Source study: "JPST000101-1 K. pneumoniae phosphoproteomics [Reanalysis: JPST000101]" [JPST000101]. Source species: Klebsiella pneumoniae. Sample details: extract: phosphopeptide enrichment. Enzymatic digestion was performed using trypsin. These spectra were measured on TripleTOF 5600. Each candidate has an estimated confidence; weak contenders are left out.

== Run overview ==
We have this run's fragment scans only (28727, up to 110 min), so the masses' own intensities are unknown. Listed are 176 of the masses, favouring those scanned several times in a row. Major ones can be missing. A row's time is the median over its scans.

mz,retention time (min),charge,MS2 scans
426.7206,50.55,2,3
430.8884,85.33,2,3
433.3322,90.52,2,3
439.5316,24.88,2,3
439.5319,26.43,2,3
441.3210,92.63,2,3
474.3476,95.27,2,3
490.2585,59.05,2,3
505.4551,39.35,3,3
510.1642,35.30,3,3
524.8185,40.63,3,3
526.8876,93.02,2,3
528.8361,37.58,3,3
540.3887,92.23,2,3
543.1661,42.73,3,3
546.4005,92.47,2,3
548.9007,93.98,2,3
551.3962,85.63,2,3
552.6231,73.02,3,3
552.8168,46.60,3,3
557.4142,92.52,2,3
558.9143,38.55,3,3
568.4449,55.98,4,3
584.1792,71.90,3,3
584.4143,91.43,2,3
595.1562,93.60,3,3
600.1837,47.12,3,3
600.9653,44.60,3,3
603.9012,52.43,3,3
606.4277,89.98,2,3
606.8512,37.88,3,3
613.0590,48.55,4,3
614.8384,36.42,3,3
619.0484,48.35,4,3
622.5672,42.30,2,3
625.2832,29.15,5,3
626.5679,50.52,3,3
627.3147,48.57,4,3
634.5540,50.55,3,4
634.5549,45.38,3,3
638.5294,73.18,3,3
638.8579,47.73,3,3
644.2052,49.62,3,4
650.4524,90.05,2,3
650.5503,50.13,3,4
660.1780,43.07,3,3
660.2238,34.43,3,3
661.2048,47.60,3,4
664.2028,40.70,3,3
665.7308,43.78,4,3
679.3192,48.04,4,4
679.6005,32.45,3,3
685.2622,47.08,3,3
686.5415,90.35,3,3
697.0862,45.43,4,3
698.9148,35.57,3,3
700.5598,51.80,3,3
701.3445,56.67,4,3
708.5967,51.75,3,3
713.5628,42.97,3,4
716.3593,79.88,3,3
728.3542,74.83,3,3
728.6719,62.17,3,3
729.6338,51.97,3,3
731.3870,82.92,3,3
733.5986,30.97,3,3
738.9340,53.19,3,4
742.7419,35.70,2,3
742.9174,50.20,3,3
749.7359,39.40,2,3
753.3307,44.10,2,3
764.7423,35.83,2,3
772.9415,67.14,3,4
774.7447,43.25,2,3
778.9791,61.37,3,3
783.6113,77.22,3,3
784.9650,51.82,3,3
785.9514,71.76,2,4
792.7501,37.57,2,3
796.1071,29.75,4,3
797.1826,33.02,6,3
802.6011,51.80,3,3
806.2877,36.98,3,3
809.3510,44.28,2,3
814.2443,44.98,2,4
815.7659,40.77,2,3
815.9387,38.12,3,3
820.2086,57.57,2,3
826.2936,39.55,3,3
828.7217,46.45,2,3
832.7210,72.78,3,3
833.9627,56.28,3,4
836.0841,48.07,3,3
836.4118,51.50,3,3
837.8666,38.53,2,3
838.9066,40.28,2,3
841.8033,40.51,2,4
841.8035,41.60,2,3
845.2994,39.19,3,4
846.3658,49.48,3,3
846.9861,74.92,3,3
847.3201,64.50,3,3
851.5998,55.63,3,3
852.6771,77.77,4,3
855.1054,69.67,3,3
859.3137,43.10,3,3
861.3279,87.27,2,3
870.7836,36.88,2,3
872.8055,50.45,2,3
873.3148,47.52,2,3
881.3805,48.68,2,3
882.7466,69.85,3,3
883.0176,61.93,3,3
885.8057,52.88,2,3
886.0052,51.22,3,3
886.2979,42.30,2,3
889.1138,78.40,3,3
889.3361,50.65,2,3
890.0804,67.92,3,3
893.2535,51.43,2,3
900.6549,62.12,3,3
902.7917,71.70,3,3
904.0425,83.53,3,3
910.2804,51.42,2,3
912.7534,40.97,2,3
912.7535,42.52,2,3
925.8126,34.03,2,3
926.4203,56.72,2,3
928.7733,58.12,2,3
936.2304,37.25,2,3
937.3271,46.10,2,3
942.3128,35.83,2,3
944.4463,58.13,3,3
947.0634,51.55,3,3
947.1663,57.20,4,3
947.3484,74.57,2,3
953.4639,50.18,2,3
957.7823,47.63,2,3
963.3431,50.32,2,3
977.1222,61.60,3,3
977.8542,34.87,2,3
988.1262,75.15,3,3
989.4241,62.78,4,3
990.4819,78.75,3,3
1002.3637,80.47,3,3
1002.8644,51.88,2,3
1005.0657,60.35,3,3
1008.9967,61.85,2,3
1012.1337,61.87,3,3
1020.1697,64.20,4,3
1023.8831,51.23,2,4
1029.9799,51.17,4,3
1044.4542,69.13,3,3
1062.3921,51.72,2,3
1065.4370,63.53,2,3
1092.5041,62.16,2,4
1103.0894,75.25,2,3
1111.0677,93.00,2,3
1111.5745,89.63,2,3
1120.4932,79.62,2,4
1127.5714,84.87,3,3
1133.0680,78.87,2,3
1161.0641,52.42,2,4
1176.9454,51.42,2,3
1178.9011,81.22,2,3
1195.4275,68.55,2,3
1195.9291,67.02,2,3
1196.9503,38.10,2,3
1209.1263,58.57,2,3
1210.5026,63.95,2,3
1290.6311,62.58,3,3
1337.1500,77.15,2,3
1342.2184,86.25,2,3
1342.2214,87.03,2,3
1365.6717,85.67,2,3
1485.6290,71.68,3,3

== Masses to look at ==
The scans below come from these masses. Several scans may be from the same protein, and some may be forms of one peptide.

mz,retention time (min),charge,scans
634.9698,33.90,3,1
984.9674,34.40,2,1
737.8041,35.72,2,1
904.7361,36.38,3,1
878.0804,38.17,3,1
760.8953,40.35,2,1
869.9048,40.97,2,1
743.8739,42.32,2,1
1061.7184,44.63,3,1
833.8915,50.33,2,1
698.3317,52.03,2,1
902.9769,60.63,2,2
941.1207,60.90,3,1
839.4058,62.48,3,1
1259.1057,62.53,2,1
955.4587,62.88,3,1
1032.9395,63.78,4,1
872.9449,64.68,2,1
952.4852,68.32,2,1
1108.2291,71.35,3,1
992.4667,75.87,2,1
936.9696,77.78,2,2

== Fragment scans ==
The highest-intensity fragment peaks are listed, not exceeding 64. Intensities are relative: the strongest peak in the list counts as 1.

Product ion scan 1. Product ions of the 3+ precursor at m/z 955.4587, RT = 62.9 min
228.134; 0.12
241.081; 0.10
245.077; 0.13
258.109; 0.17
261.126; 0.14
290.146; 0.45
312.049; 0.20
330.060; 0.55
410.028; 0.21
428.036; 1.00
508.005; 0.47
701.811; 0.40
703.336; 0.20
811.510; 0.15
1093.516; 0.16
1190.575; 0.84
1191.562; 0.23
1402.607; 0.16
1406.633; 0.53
Proposed sequence: SVVQALGNAFGNYHSEPYVQLQGDDR (weak)
Source protein: Tellurium resistance protein TerA (EAO17_29480, A0ABD7J698), if the peptide is right
Matched peaks:
290.146	y2+
703.336	y6+
1093.516	y9+
1190.575	y10+
1406.633	y12+

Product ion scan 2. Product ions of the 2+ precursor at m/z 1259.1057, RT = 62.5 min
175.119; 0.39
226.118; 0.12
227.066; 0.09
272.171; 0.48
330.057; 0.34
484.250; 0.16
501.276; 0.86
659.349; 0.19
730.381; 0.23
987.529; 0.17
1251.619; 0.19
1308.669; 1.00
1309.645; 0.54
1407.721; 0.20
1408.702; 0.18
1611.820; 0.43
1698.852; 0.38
Proposed sequence: GLFDEQQSGFVGTYSGIASAPQTR via the M+1 peak (strong)
Source protein: Indolepyruvate decarboxylase (FXN67_06435, A0A485UPY0)
Matched peaks:
175.119	y1+
226.118	internal-PQ
484.250	y4-NH3+
501.276	y4+
659.349	y6+
730.381	y7+
987.529	y10+
1251.619	y12+
1308.669	y13+
1407.721	y14+
1611.820	y16+
1698.852	y17+

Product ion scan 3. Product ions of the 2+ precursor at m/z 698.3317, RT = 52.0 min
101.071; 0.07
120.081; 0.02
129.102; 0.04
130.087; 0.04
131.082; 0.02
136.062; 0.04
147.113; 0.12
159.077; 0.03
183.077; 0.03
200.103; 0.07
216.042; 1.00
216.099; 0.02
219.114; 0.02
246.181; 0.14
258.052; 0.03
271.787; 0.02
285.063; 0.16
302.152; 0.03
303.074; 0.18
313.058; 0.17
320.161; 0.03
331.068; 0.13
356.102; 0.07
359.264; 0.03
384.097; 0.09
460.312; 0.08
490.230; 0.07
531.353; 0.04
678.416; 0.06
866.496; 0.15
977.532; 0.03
Proposed sequence: Y[+79.9663]SAQSTFATIVK (strong); alternatively YS[+79.9663]AQSTFATIVK (very weak)
Source protein: Sugar porter family MFS transporter (Q6294_10865, A0AAW8AEE0)
Matched peaks for the first candidate:
101.071	imm(Q)
120.081	imm(F)
129.102	y1-H2O+
130.087	y1-NH3+
131.082	internal-SA-CO
147.113	y1+
159.077	internal-SA
200.103	internal-AQ
216.042	a1+
216.099	internal-QS
219.114	internal-FA
246.181	y2+
302.152	internal-TFA-H2O
303.074	a2+
313.058	b2-H2O+
320.161	internal-TFA
331.068	b2+
359.264	y3+
384.097	b3-H2O+
460.312	y4+
531.353	y5+
678.416	y6+
866.496	y8+
977.532	y9-NH3+

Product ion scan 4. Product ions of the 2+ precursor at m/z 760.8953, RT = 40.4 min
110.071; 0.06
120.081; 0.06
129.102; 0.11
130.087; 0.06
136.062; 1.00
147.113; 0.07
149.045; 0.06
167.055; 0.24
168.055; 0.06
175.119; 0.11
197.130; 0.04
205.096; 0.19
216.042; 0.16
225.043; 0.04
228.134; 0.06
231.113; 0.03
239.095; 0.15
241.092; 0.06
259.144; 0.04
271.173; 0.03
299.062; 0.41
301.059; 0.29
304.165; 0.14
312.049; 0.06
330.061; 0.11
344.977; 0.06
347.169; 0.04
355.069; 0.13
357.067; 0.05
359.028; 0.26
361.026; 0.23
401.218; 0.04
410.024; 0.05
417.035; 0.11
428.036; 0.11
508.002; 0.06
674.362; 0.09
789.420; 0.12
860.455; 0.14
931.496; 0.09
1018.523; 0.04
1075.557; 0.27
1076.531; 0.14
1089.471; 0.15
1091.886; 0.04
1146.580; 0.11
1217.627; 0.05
Proposed sequence: FGVAAGSAATINQGTR (very strong)
Source protein: Phosphofructokinase (pfkB, A0A377XYR9)
Matched peaks:
120.081	imm(F)
175.119	y1+
205.096	b2+
228.134	internal-GVA
259.144	y2-NH3+
304.165	b3+
789.420	y7+
860.455	y8+
931.496	y9+
1018.523	y10+
1075.557	y11+
1146.580	y12+
1217.627	y13+

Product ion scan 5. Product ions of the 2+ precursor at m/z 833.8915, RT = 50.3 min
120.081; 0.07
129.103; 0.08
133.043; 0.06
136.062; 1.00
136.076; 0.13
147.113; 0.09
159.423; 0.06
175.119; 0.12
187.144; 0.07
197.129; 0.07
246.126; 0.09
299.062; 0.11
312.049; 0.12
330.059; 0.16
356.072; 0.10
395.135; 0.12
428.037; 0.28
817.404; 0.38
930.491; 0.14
Proposed sequence: YAC[+57.0215]INDLPISESER (strong)
Source protein: 50S ribosomal protein L21 (NCTC9617_04081, A0A378FSJ6)
Matched peaks:
133.043	imm(C(cam))
136.076	imm(Y)
175.119	y1+
395.135	b3+
817.404	y7+
930.491	y8+

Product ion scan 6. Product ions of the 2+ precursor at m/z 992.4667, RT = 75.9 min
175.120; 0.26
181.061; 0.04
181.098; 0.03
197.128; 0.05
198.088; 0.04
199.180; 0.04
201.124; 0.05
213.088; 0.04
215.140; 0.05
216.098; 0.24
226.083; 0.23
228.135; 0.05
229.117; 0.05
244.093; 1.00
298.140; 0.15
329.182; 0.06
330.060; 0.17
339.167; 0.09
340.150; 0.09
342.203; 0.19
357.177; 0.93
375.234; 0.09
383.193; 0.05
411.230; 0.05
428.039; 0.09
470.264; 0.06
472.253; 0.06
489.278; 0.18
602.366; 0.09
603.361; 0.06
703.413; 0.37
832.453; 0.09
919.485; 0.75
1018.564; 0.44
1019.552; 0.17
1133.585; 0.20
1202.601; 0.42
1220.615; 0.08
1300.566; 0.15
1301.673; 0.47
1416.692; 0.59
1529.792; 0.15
Proposed sequence: NELLDVS[+79.9663]DVSETINSIR (very strong)
Source protein: Protein translocase subunit SecA (secA, A6T4P1)
Matched peaks:
175.120	y1+
197.128	internal-TI-H2O
201.124	internal-SI
215.140	internal-TI
216.098	a2+
226.083	b2-H2O+
228.135	internal-IN
229.117	internal-LD
244.093	b2+
329.182	a3+
339.167	b3-H2O+
340.150	b3-NH3+
342.203	internal-LLD
357.177	b3+
375.234	y3+
470.264	b4+
472.253	y4-NH3+
489.278	y4+
602.366	y5+
703.413	y6+
832.453	y7+
919.485	y8+
1018.564	y9+
1133.585	y10+
1202.601	y11-H3PO4+
1300.566	y11+
1301.673	y12-H3PO4+
1416.692	y13-H3PO4+
1529.792	y14-H3PO4+

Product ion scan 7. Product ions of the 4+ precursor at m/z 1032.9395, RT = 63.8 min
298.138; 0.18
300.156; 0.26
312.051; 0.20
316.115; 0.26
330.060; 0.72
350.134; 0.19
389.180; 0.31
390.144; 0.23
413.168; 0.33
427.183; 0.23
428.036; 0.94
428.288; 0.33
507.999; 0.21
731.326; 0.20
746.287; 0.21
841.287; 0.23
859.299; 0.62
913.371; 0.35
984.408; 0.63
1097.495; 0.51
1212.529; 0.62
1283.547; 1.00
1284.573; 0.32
Proposed sequence: none found

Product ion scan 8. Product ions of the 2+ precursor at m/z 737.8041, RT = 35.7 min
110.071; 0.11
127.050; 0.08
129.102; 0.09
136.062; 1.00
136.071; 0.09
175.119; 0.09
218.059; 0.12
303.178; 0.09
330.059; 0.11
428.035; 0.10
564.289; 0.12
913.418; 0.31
Proposed sequence: GC[+57.0215]ETNGYEQFNR (strong)
Source protein: ABC transporter substrate-binding protein (FXN67_01325, A0A5D3JXQ8)
Matched peaks:
175.119	y1+
218.059	b2+
564.289	y4+
913.418	y7+

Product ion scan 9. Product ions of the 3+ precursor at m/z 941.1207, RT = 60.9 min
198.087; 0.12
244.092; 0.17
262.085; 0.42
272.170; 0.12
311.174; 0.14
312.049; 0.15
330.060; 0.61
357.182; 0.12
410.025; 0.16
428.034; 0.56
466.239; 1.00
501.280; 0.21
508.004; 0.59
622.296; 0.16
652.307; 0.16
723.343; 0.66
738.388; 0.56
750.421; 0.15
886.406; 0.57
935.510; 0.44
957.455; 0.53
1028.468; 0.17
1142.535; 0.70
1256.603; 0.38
Proposed sequence: VIAHSALGWVGC[+57.0215]ANELNAAYAADGYAR via the M+1 peak (weak); alternatively VIAHSALGWVGC[+57.0215]AN[+0.9840]ELNAAYAADGYAR (very weak)
Source protein: Indolepyruvate decarboxylase (FXN67_06435, A0A485UPY0)
Matched peaks for the first candidate:
244.092	internal-NE
466.239	y4+
652.307	y6+
723.343	y7+
886.406	y8+
935.510	b9+
957.455	y9+
1028.468	y10+
1142.535	y11+

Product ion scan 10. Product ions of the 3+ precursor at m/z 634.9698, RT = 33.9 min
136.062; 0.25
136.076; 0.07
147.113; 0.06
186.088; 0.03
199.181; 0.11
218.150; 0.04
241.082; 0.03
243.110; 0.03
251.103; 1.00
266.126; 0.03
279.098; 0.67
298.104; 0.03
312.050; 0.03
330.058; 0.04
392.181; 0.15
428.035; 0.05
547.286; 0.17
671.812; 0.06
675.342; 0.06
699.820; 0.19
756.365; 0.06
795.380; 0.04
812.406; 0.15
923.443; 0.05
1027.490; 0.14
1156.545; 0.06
Proposed sequence: DYIIGGQESQHQTNNAK (very strong)
Source protein: MFS transporter (H7U16_25880, A0A7X1LPA5)
Matched peaks:
136.076	imm(Y)
147.113	y1+
186.088	internal-GQ
218.150	y2+
243.110	internal-GGQ
251.103	a2+
266.126	internal-QH
279.098	b2+
392.181	b3+
547.286	y5+
675.342	y6+
699.820	y13++
756.365	y14++
795.380	y7-NH3+
812.406	y7+
923.443	y8-NH3+
1027.490	y9+
1156.545	y10+

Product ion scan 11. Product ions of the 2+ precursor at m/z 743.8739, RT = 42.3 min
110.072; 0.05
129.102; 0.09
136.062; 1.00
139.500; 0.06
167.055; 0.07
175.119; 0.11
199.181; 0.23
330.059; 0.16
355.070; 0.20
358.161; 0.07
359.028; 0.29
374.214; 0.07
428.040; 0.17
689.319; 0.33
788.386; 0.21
Proposed sequence: ILEDEVVGEEAQR (strong)
Source protein: Methionine synthase (B5L96_29070, A0A202K758)
Matched peaks:
175.119	y1+
199.181	a2+
358.161	internal-LED
374.214	y3+
689.319	y6+
788.386	y7+

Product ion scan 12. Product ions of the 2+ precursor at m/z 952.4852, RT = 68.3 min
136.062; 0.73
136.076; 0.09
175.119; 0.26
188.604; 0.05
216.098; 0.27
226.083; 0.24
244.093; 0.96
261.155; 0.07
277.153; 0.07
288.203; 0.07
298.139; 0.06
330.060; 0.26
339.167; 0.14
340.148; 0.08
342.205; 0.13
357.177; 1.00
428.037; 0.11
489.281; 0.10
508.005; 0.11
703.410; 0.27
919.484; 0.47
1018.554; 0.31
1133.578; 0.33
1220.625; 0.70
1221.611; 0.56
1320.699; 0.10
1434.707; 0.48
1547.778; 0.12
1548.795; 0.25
Relative to scan 6, the neutral mass is about 79.96 Da lighter. The peaks in common include that scan's b2+, b3+, y1+, y4+, y6+, y8+, y9+ and y10+.
Proposed sequence: NELLDVSDVSETINSIR (very strong)
Source protein: Protein translocase subunit SecA (secA, A6T4P1)
Matched peaks:
175.119	y1+
216.098	a2+
226.083	b2-H2O+
244.093	b2+
288.203	y2+
339.167	b3-H2O+
340.148	b3-NH3+
342.205	internal-LLD
357.177	b3+
489.281	y4+
703.410	y6+
919.484	y8+
1018.554	y9+
1133.578	y10+
1434.707	y13+
1547.778	y14+

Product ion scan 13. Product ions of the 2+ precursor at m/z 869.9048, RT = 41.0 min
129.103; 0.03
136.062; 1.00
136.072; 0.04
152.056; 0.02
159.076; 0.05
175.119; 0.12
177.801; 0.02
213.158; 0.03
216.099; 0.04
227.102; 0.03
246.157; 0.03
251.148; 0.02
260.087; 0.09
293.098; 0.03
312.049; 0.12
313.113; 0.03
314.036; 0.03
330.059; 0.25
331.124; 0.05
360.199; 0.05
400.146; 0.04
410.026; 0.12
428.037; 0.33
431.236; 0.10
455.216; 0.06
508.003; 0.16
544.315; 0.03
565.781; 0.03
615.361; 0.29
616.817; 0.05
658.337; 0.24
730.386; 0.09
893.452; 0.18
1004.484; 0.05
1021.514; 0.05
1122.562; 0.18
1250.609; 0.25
Proposed sequence: ASGDSAGATQYDALANAR (very strong)
Source protein: Periplasmic trehalase (treA_1, A0A377WZ80)
Matched peaks:
159.076	b2+
175.119	y1+
216.099	b3+
246.157	y2+
260.087	internal-SGD
313.113	b4-H2O+
331.124	b4+
360.199	y3+
400.146	b5-H2O+
431.236	y4+
544.315	y5+
615.361	y6+
730.386	y7+
893.452	y8+
1004.484	y9-NH3+
1021.514	y9+
1122.562	y10+
1250.609	y12+

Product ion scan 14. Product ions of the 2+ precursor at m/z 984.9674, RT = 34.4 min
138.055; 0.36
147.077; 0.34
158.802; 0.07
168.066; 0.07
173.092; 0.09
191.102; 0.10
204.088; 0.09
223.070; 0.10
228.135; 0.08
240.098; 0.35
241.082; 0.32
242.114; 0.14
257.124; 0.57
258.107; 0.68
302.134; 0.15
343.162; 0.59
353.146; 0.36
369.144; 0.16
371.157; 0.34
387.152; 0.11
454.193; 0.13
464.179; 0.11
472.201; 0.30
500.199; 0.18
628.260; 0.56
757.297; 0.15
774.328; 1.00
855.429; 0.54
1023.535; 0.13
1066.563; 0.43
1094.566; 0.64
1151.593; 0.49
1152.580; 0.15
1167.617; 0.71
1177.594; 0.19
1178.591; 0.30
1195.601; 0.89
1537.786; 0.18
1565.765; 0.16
Proposed sequence: LNDLENRPAATPGSEEQQ (strong)
Source protein: Ubiquinone biosynthesis accessory factor UbiK (yqiC, A0A378FWK4)
Matched peaks:
147.077	y1+
173.092	internal-AT
228.135	b2+
242.114	internal-PGS
257.124	y2-H2O+
258.107	y2-NH3+
343.162	b3+
371.157	internal-PGSE
387.152	y3-NH3+
500.199	internal-PGSEE
628.260	internal-PGSEEQ
757.297	y7-NH3+
774.328	y7+
855.429	b7+
1023.535	b9+
1066.563	a10+
1094.566	b10+
1167.617	a11+
1177.594	b11-H2O+
1178.591	b11-NH3+
1195.601	b11+
1565.765	b15+

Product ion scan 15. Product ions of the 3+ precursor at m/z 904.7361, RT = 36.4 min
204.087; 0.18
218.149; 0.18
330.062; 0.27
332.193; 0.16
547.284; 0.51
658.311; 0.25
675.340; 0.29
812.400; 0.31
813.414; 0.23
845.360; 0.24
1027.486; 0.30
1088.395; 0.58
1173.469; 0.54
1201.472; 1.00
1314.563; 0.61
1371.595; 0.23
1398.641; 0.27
Relative to scan 10, this peptide measures about 809.30 Da heavier. The peaks in common include scan 10's y2+, y5+, y6+, y7+ and y9+. Shifted by that mass: scan 10's b2+ to 1088.395 (b8+ here), b3+ to 1201.472 (b9+ here).
Proposed sequence: LSDEERDY[+79.9663]IIGGQESQHQTNNAK (moderate); alternatively LS[+79.9663]DEERDYIIGGQESQHQTNNAK (very weak)
Source protein: MFS transporter (H7U16_25880, A0A7X1LPA5)
Matched peaks for the first candidate:
218.149	y2+
332.193	y3+
547.284	y5+
658.311	y6-NH3+
675.340	y6+
812.400	y7+
845.360	b7+
1027.486	y9+
1088.395	b8+
1201.472	b9+
1314.563	b10+
1371.595	b11+
1398.641	y13+

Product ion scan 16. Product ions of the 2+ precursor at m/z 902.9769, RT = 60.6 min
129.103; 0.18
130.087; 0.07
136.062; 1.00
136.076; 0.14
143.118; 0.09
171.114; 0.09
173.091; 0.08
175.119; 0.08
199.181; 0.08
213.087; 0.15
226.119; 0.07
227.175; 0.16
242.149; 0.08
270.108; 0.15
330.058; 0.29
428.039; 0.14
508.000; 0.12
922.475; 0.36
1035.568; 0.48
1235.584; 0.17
Proposed sequence: KSFLYMLRNVDYQK (weak)
Source protein: Uncharacterized protein (NCTC9128_07793, A0A2X3F0U5), if the peptide is right
Matched peaks:
129.103	y1-H2O+
130.087	y1-NH3+
136.076	imm(Y)
922.475	y7+
1035.568	y8+

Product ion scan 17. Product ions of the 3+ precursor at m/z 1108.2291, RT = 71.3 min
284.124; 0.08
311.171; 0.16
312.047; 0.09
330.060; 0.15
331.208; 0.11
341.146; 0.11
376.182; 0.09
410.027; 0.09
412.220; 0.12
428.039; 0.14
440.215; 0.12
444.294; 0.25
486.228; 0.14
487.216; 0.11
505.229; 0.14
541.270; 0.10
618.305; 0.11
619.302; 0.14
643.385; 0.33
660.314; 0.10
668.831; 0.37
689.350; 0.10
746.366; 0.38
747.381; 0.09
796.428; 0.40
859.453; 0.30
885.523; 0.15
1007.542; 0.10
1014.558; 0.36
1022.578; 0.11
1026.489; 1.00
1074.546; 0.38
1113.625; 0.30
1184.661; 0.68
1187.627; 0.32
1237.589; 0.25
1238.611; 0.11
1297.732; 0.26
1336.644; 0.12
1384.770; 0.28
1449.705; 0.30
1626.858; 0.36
Proposed sequence: DDVRPLNTDPNVLVM[+15.9949]PADGVISQLGAIENDK via the M+1 peak (strong)
Source protein: Phosphatidylserine decarboxylase proenzyme (psd, A6TH77)
Matched peaks:
284.124	internal-PAD
311.171	internal-PNV
341.146	internal-PADG
376.182	y3+
440.215	internal-PADGV
486.228	b4+
487.216	y4-H2O+
505.229	y4+
618.305	y5+
619.302	b11++
660.314	b12-NH3++
668.831	b12++
689.350	y6+
746.366	y7+
859.453	y8+
1026.489	b9+
1074.546	y10+
1187.627	y11+
1237.589	b11+
1336.644	b12+
1449.705	b13+
1626.858	y16+

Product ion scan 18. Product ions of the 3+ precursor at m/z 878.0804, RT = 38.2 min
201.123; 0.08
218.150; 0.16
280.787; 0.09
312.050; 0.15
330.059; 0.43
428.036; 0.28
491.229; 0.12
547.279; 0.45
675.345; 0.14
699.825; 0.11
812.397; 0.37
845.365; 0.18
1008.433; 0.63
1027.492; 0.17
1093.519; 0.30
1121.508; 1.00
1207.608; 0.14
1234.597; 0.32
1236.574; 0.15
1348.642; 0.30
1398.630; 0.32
Relative to scan 10, the neutral mass is about 729.33 Da heavier. Shared peaks include that scan's y2+, y5+, y6+, y7+, y9+ and y13++. Moved by the same mass: scan 10's b2+ to 1008.433 (b8+ here), b3+ to 1121.508 (b9+ here).
Proposed sequence: LSDEERDYIIGGQESQHQTNNAK (very strong)
Source protein: MFS transporter (H7U16_25880, A0A7X1LPA5)
Matched peaks:
201.123	b2+
218.150	y2+
547.279	y5+
675.345	y6+
699.825	y13++
812.397	y7+
845.365	b7+
1008.433	b8+
1027.492	y9+
1093.519	a9+
1121.508	b9+
1234.597	b10+
1348.642	b12+
1398.630	y13+

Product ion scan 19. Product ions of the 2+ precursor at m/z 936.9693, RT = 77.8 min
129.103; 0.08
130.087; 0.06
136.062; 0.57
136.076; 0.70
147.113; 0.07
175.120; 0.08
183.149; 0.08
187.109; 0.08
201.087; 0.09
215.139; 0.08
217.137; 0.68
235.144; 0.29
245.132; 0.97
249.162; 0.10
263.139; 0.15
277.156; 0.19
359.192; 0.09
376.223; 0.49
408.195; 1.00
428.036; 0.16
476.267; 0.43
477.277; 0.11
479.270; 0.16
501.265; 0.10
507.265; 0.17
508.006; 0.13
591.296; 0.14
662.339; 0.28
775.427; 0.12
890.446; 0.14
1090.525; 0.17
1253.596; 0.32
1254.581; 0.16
Proposed sequence: MLYVIYAEDIADSLEK (very strong)
Source protein: YciL protein (yciI, A0A377X944)
Matched peaks:
129.103	y1-H2O+
130.087	y1-NH3+
136.076	imm(Y)
147.113	y1+
201.087	internal-AE
217.137	a2+
235.144	internal-YV-CO
245.132	b2+
249.162	internal-LY-CO
263.139	internal-YV
277.156	internal-LY
376.223	internal-LYV
408.195	b3+
476.267	y4+
479.270	a4+
507.265	b4+
591.296	y5+
662.339	y6+
775.427	y7+
890.446	y8+
1090.525	y10+
1253.596	y11+

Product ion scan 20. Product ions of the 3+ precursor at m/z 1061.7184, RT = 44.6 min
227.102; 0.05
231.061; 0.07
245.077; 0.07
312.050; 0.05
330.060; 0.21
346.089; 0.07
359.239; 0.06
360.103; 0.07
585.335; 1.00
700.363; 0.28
Proposed sequence: DDDEDEDEDEDADDNSDDDNSIDPELAR (weak)
Source protein: RNA polymerase sigma factor RpoD (rpoD_2, A0A377U5C5), if the peptide is right
Matched peaks:
227.102	internal-PE
231.061	b2+
245.077	internal-DE
346.089	b3+
359.239	y3+
360.103	internal-DDE
585.335	y5+
700.363	y6+

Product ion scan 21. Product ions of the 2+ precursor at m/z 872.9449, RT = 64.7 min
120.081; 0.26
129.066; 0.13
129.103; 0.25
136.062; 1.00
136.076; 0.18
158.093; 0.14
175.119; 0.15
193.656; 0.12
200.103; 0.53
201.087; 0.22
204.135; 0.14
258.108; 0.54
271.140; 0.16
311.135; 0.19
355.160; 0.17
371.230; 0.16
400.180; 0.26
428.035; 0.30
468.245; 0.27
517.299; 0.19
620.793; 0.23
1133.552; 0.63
Proposed sequence: AAGAELVGMEDLAEQIK (strong)
Source protein: Large ribosomal subunit protein uL1 (rplA, A6TGN6)
Matched peaks:
129.103	y1-H2O+
200.103	b3+
258.108	internal-GAE
271.140	b4+
371.230	y3-NH3+
400.180	b5+
517.299	y4+
1133.552	y10+

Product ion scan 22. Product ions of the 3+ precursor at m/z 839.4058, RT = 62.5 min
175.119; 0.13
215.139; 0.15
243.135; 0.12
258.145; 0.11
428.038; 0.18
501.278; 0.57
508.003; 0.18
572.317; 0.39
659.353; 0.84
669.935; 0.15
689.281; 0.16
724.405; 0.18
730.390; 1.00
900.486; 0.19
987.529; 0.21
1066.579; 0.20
Proposed sequence: GLFDEQQSGFVGTYSGIASAPQTR (strong)
Source protein: Indolepyruvate decarboxylase (FXN67_06435, A0A485UPY0)
Matched peaks:
175.119	y1+
258.145	internal-VGT
501.278	y4+
572.317	y5+
659.353	y6+
730.390	y7+
900.486	y9+
987.529	y10+

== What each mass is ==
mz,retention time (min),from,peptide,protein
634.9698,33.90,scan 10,DYIIGGQESQHQTNNAK,MFS transporter (A0A7X1LPA5)
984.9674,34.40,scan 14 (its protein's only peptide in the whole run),LNDLENRPAATPGSEEQQ,yqiC (rests on one peptide)
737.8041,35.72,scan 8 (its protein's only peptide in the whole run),GC[+57.0215]ETNGYEQFNR,ABC transporter substrate-binding protein (A0A5D3JXQ8) (rests on one peptide)
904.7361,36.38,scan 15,LSDEERDY[+79.9663]IIGGQESQHQTNNAK (site uncertain),MFS transporter (A0A7X1LPA5)
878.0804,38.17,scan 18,LSDEERDYIIGGQESQHQTNNAK,MFS transporter (A0A7X1LPA5)
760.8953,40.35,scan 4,FGVAAGSAATINQGTR,pfkB
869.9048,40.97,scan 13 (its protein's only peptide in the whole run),ASGDSAGATQYDALANAR,Periplasmic trehalase (A0A377WZ80) (rests on one peptide)
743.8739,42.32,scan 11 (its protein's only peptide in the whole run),ILEDEVVGEEAQR,Methionine synthase (A0A202K758) (rests on one peptide)
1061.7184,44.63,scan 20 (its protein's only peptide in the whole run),DDDEDEDEDEDADDNSDDDNSIDPELAR (uncertain),"RNA polymerase sigma factor RpoD (A0A377U5C5), if the peptide is right (rests on one peptide)"
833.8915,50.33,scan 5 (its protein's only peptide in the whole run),YAC[+57.0215]INDLPISESER,50S ribosomal protein L21 (A0A378FSJ6) (rests on one peptide)
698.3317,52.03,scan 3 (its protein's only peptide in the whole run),Y[+79.9663]SAQSTFATIVK (site uncertain),Sugar porter family MFS transporter (A0AAW8AEE0) (rests on one peptide)
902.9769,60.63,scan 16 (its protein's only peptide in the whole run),KSFLYMLRNVDYQK (uncertain),"Uncharacterized protein (A0A2X3F0U5), if the peptide is right (rests on one peptide)"
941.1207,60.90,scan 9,VIAHSALGWVGC[+57.0215]ANELNAAYAADGYAR via the M+1 peak (uncertain),Indolepyruvate decarboxylase (A0A485UPY0)
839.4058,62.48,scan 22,GLFDEQQSGFVGTYSGIASAPQTR,Indolepyruvate decarboxylase (A0A485UPY0)
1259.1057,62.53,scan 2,GLFDEQQSGFVGTYSGIASAPQTR via the M+1 peak,Indolepyruvate decarboxylase (A0A485UPY0)
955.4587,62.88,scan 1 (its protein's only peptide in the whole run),SVVQALGNAFGNYHSEPYVQLQGDDR (uncertain),"Tellurium resistance protein TerA (A0ABD7J698), if the peptide is right (rests on one peptide)"
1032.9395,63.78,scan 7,not assigned,-
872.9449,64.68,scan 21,AAGAELVGMEDLAEQIK,rplA
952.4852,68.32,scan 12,NELLDVSDVSETINSIR,secA
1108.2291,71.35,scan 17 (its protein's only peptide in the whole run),DDVRPLNTDPNVLVM[+15.9949]PADGVISQLGAIENDK via the M+1 peak,psd (rests on one peptide)
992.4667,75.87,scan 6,NELLDVS[+79.9663]DVSETINSIR,secA
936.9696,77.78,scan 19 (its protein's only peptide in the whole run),MLYVIYAEDIADSLEK,yciI (rests on one peptide)

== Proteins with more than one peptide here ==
- Scans 2, 9 and 22: 2 peptides of Indolepyruvate decarboxylase (FXN67_06435, A0A485UPY0). These scans cover residues 38-64 and 248-271 of its 553 residues.
- Scans 10, 15 and 18: 2 peptides of MFS transporter (H7U16_25880, A0A7X1LPA5). These scans cover residues 194-216 of its 433 residues.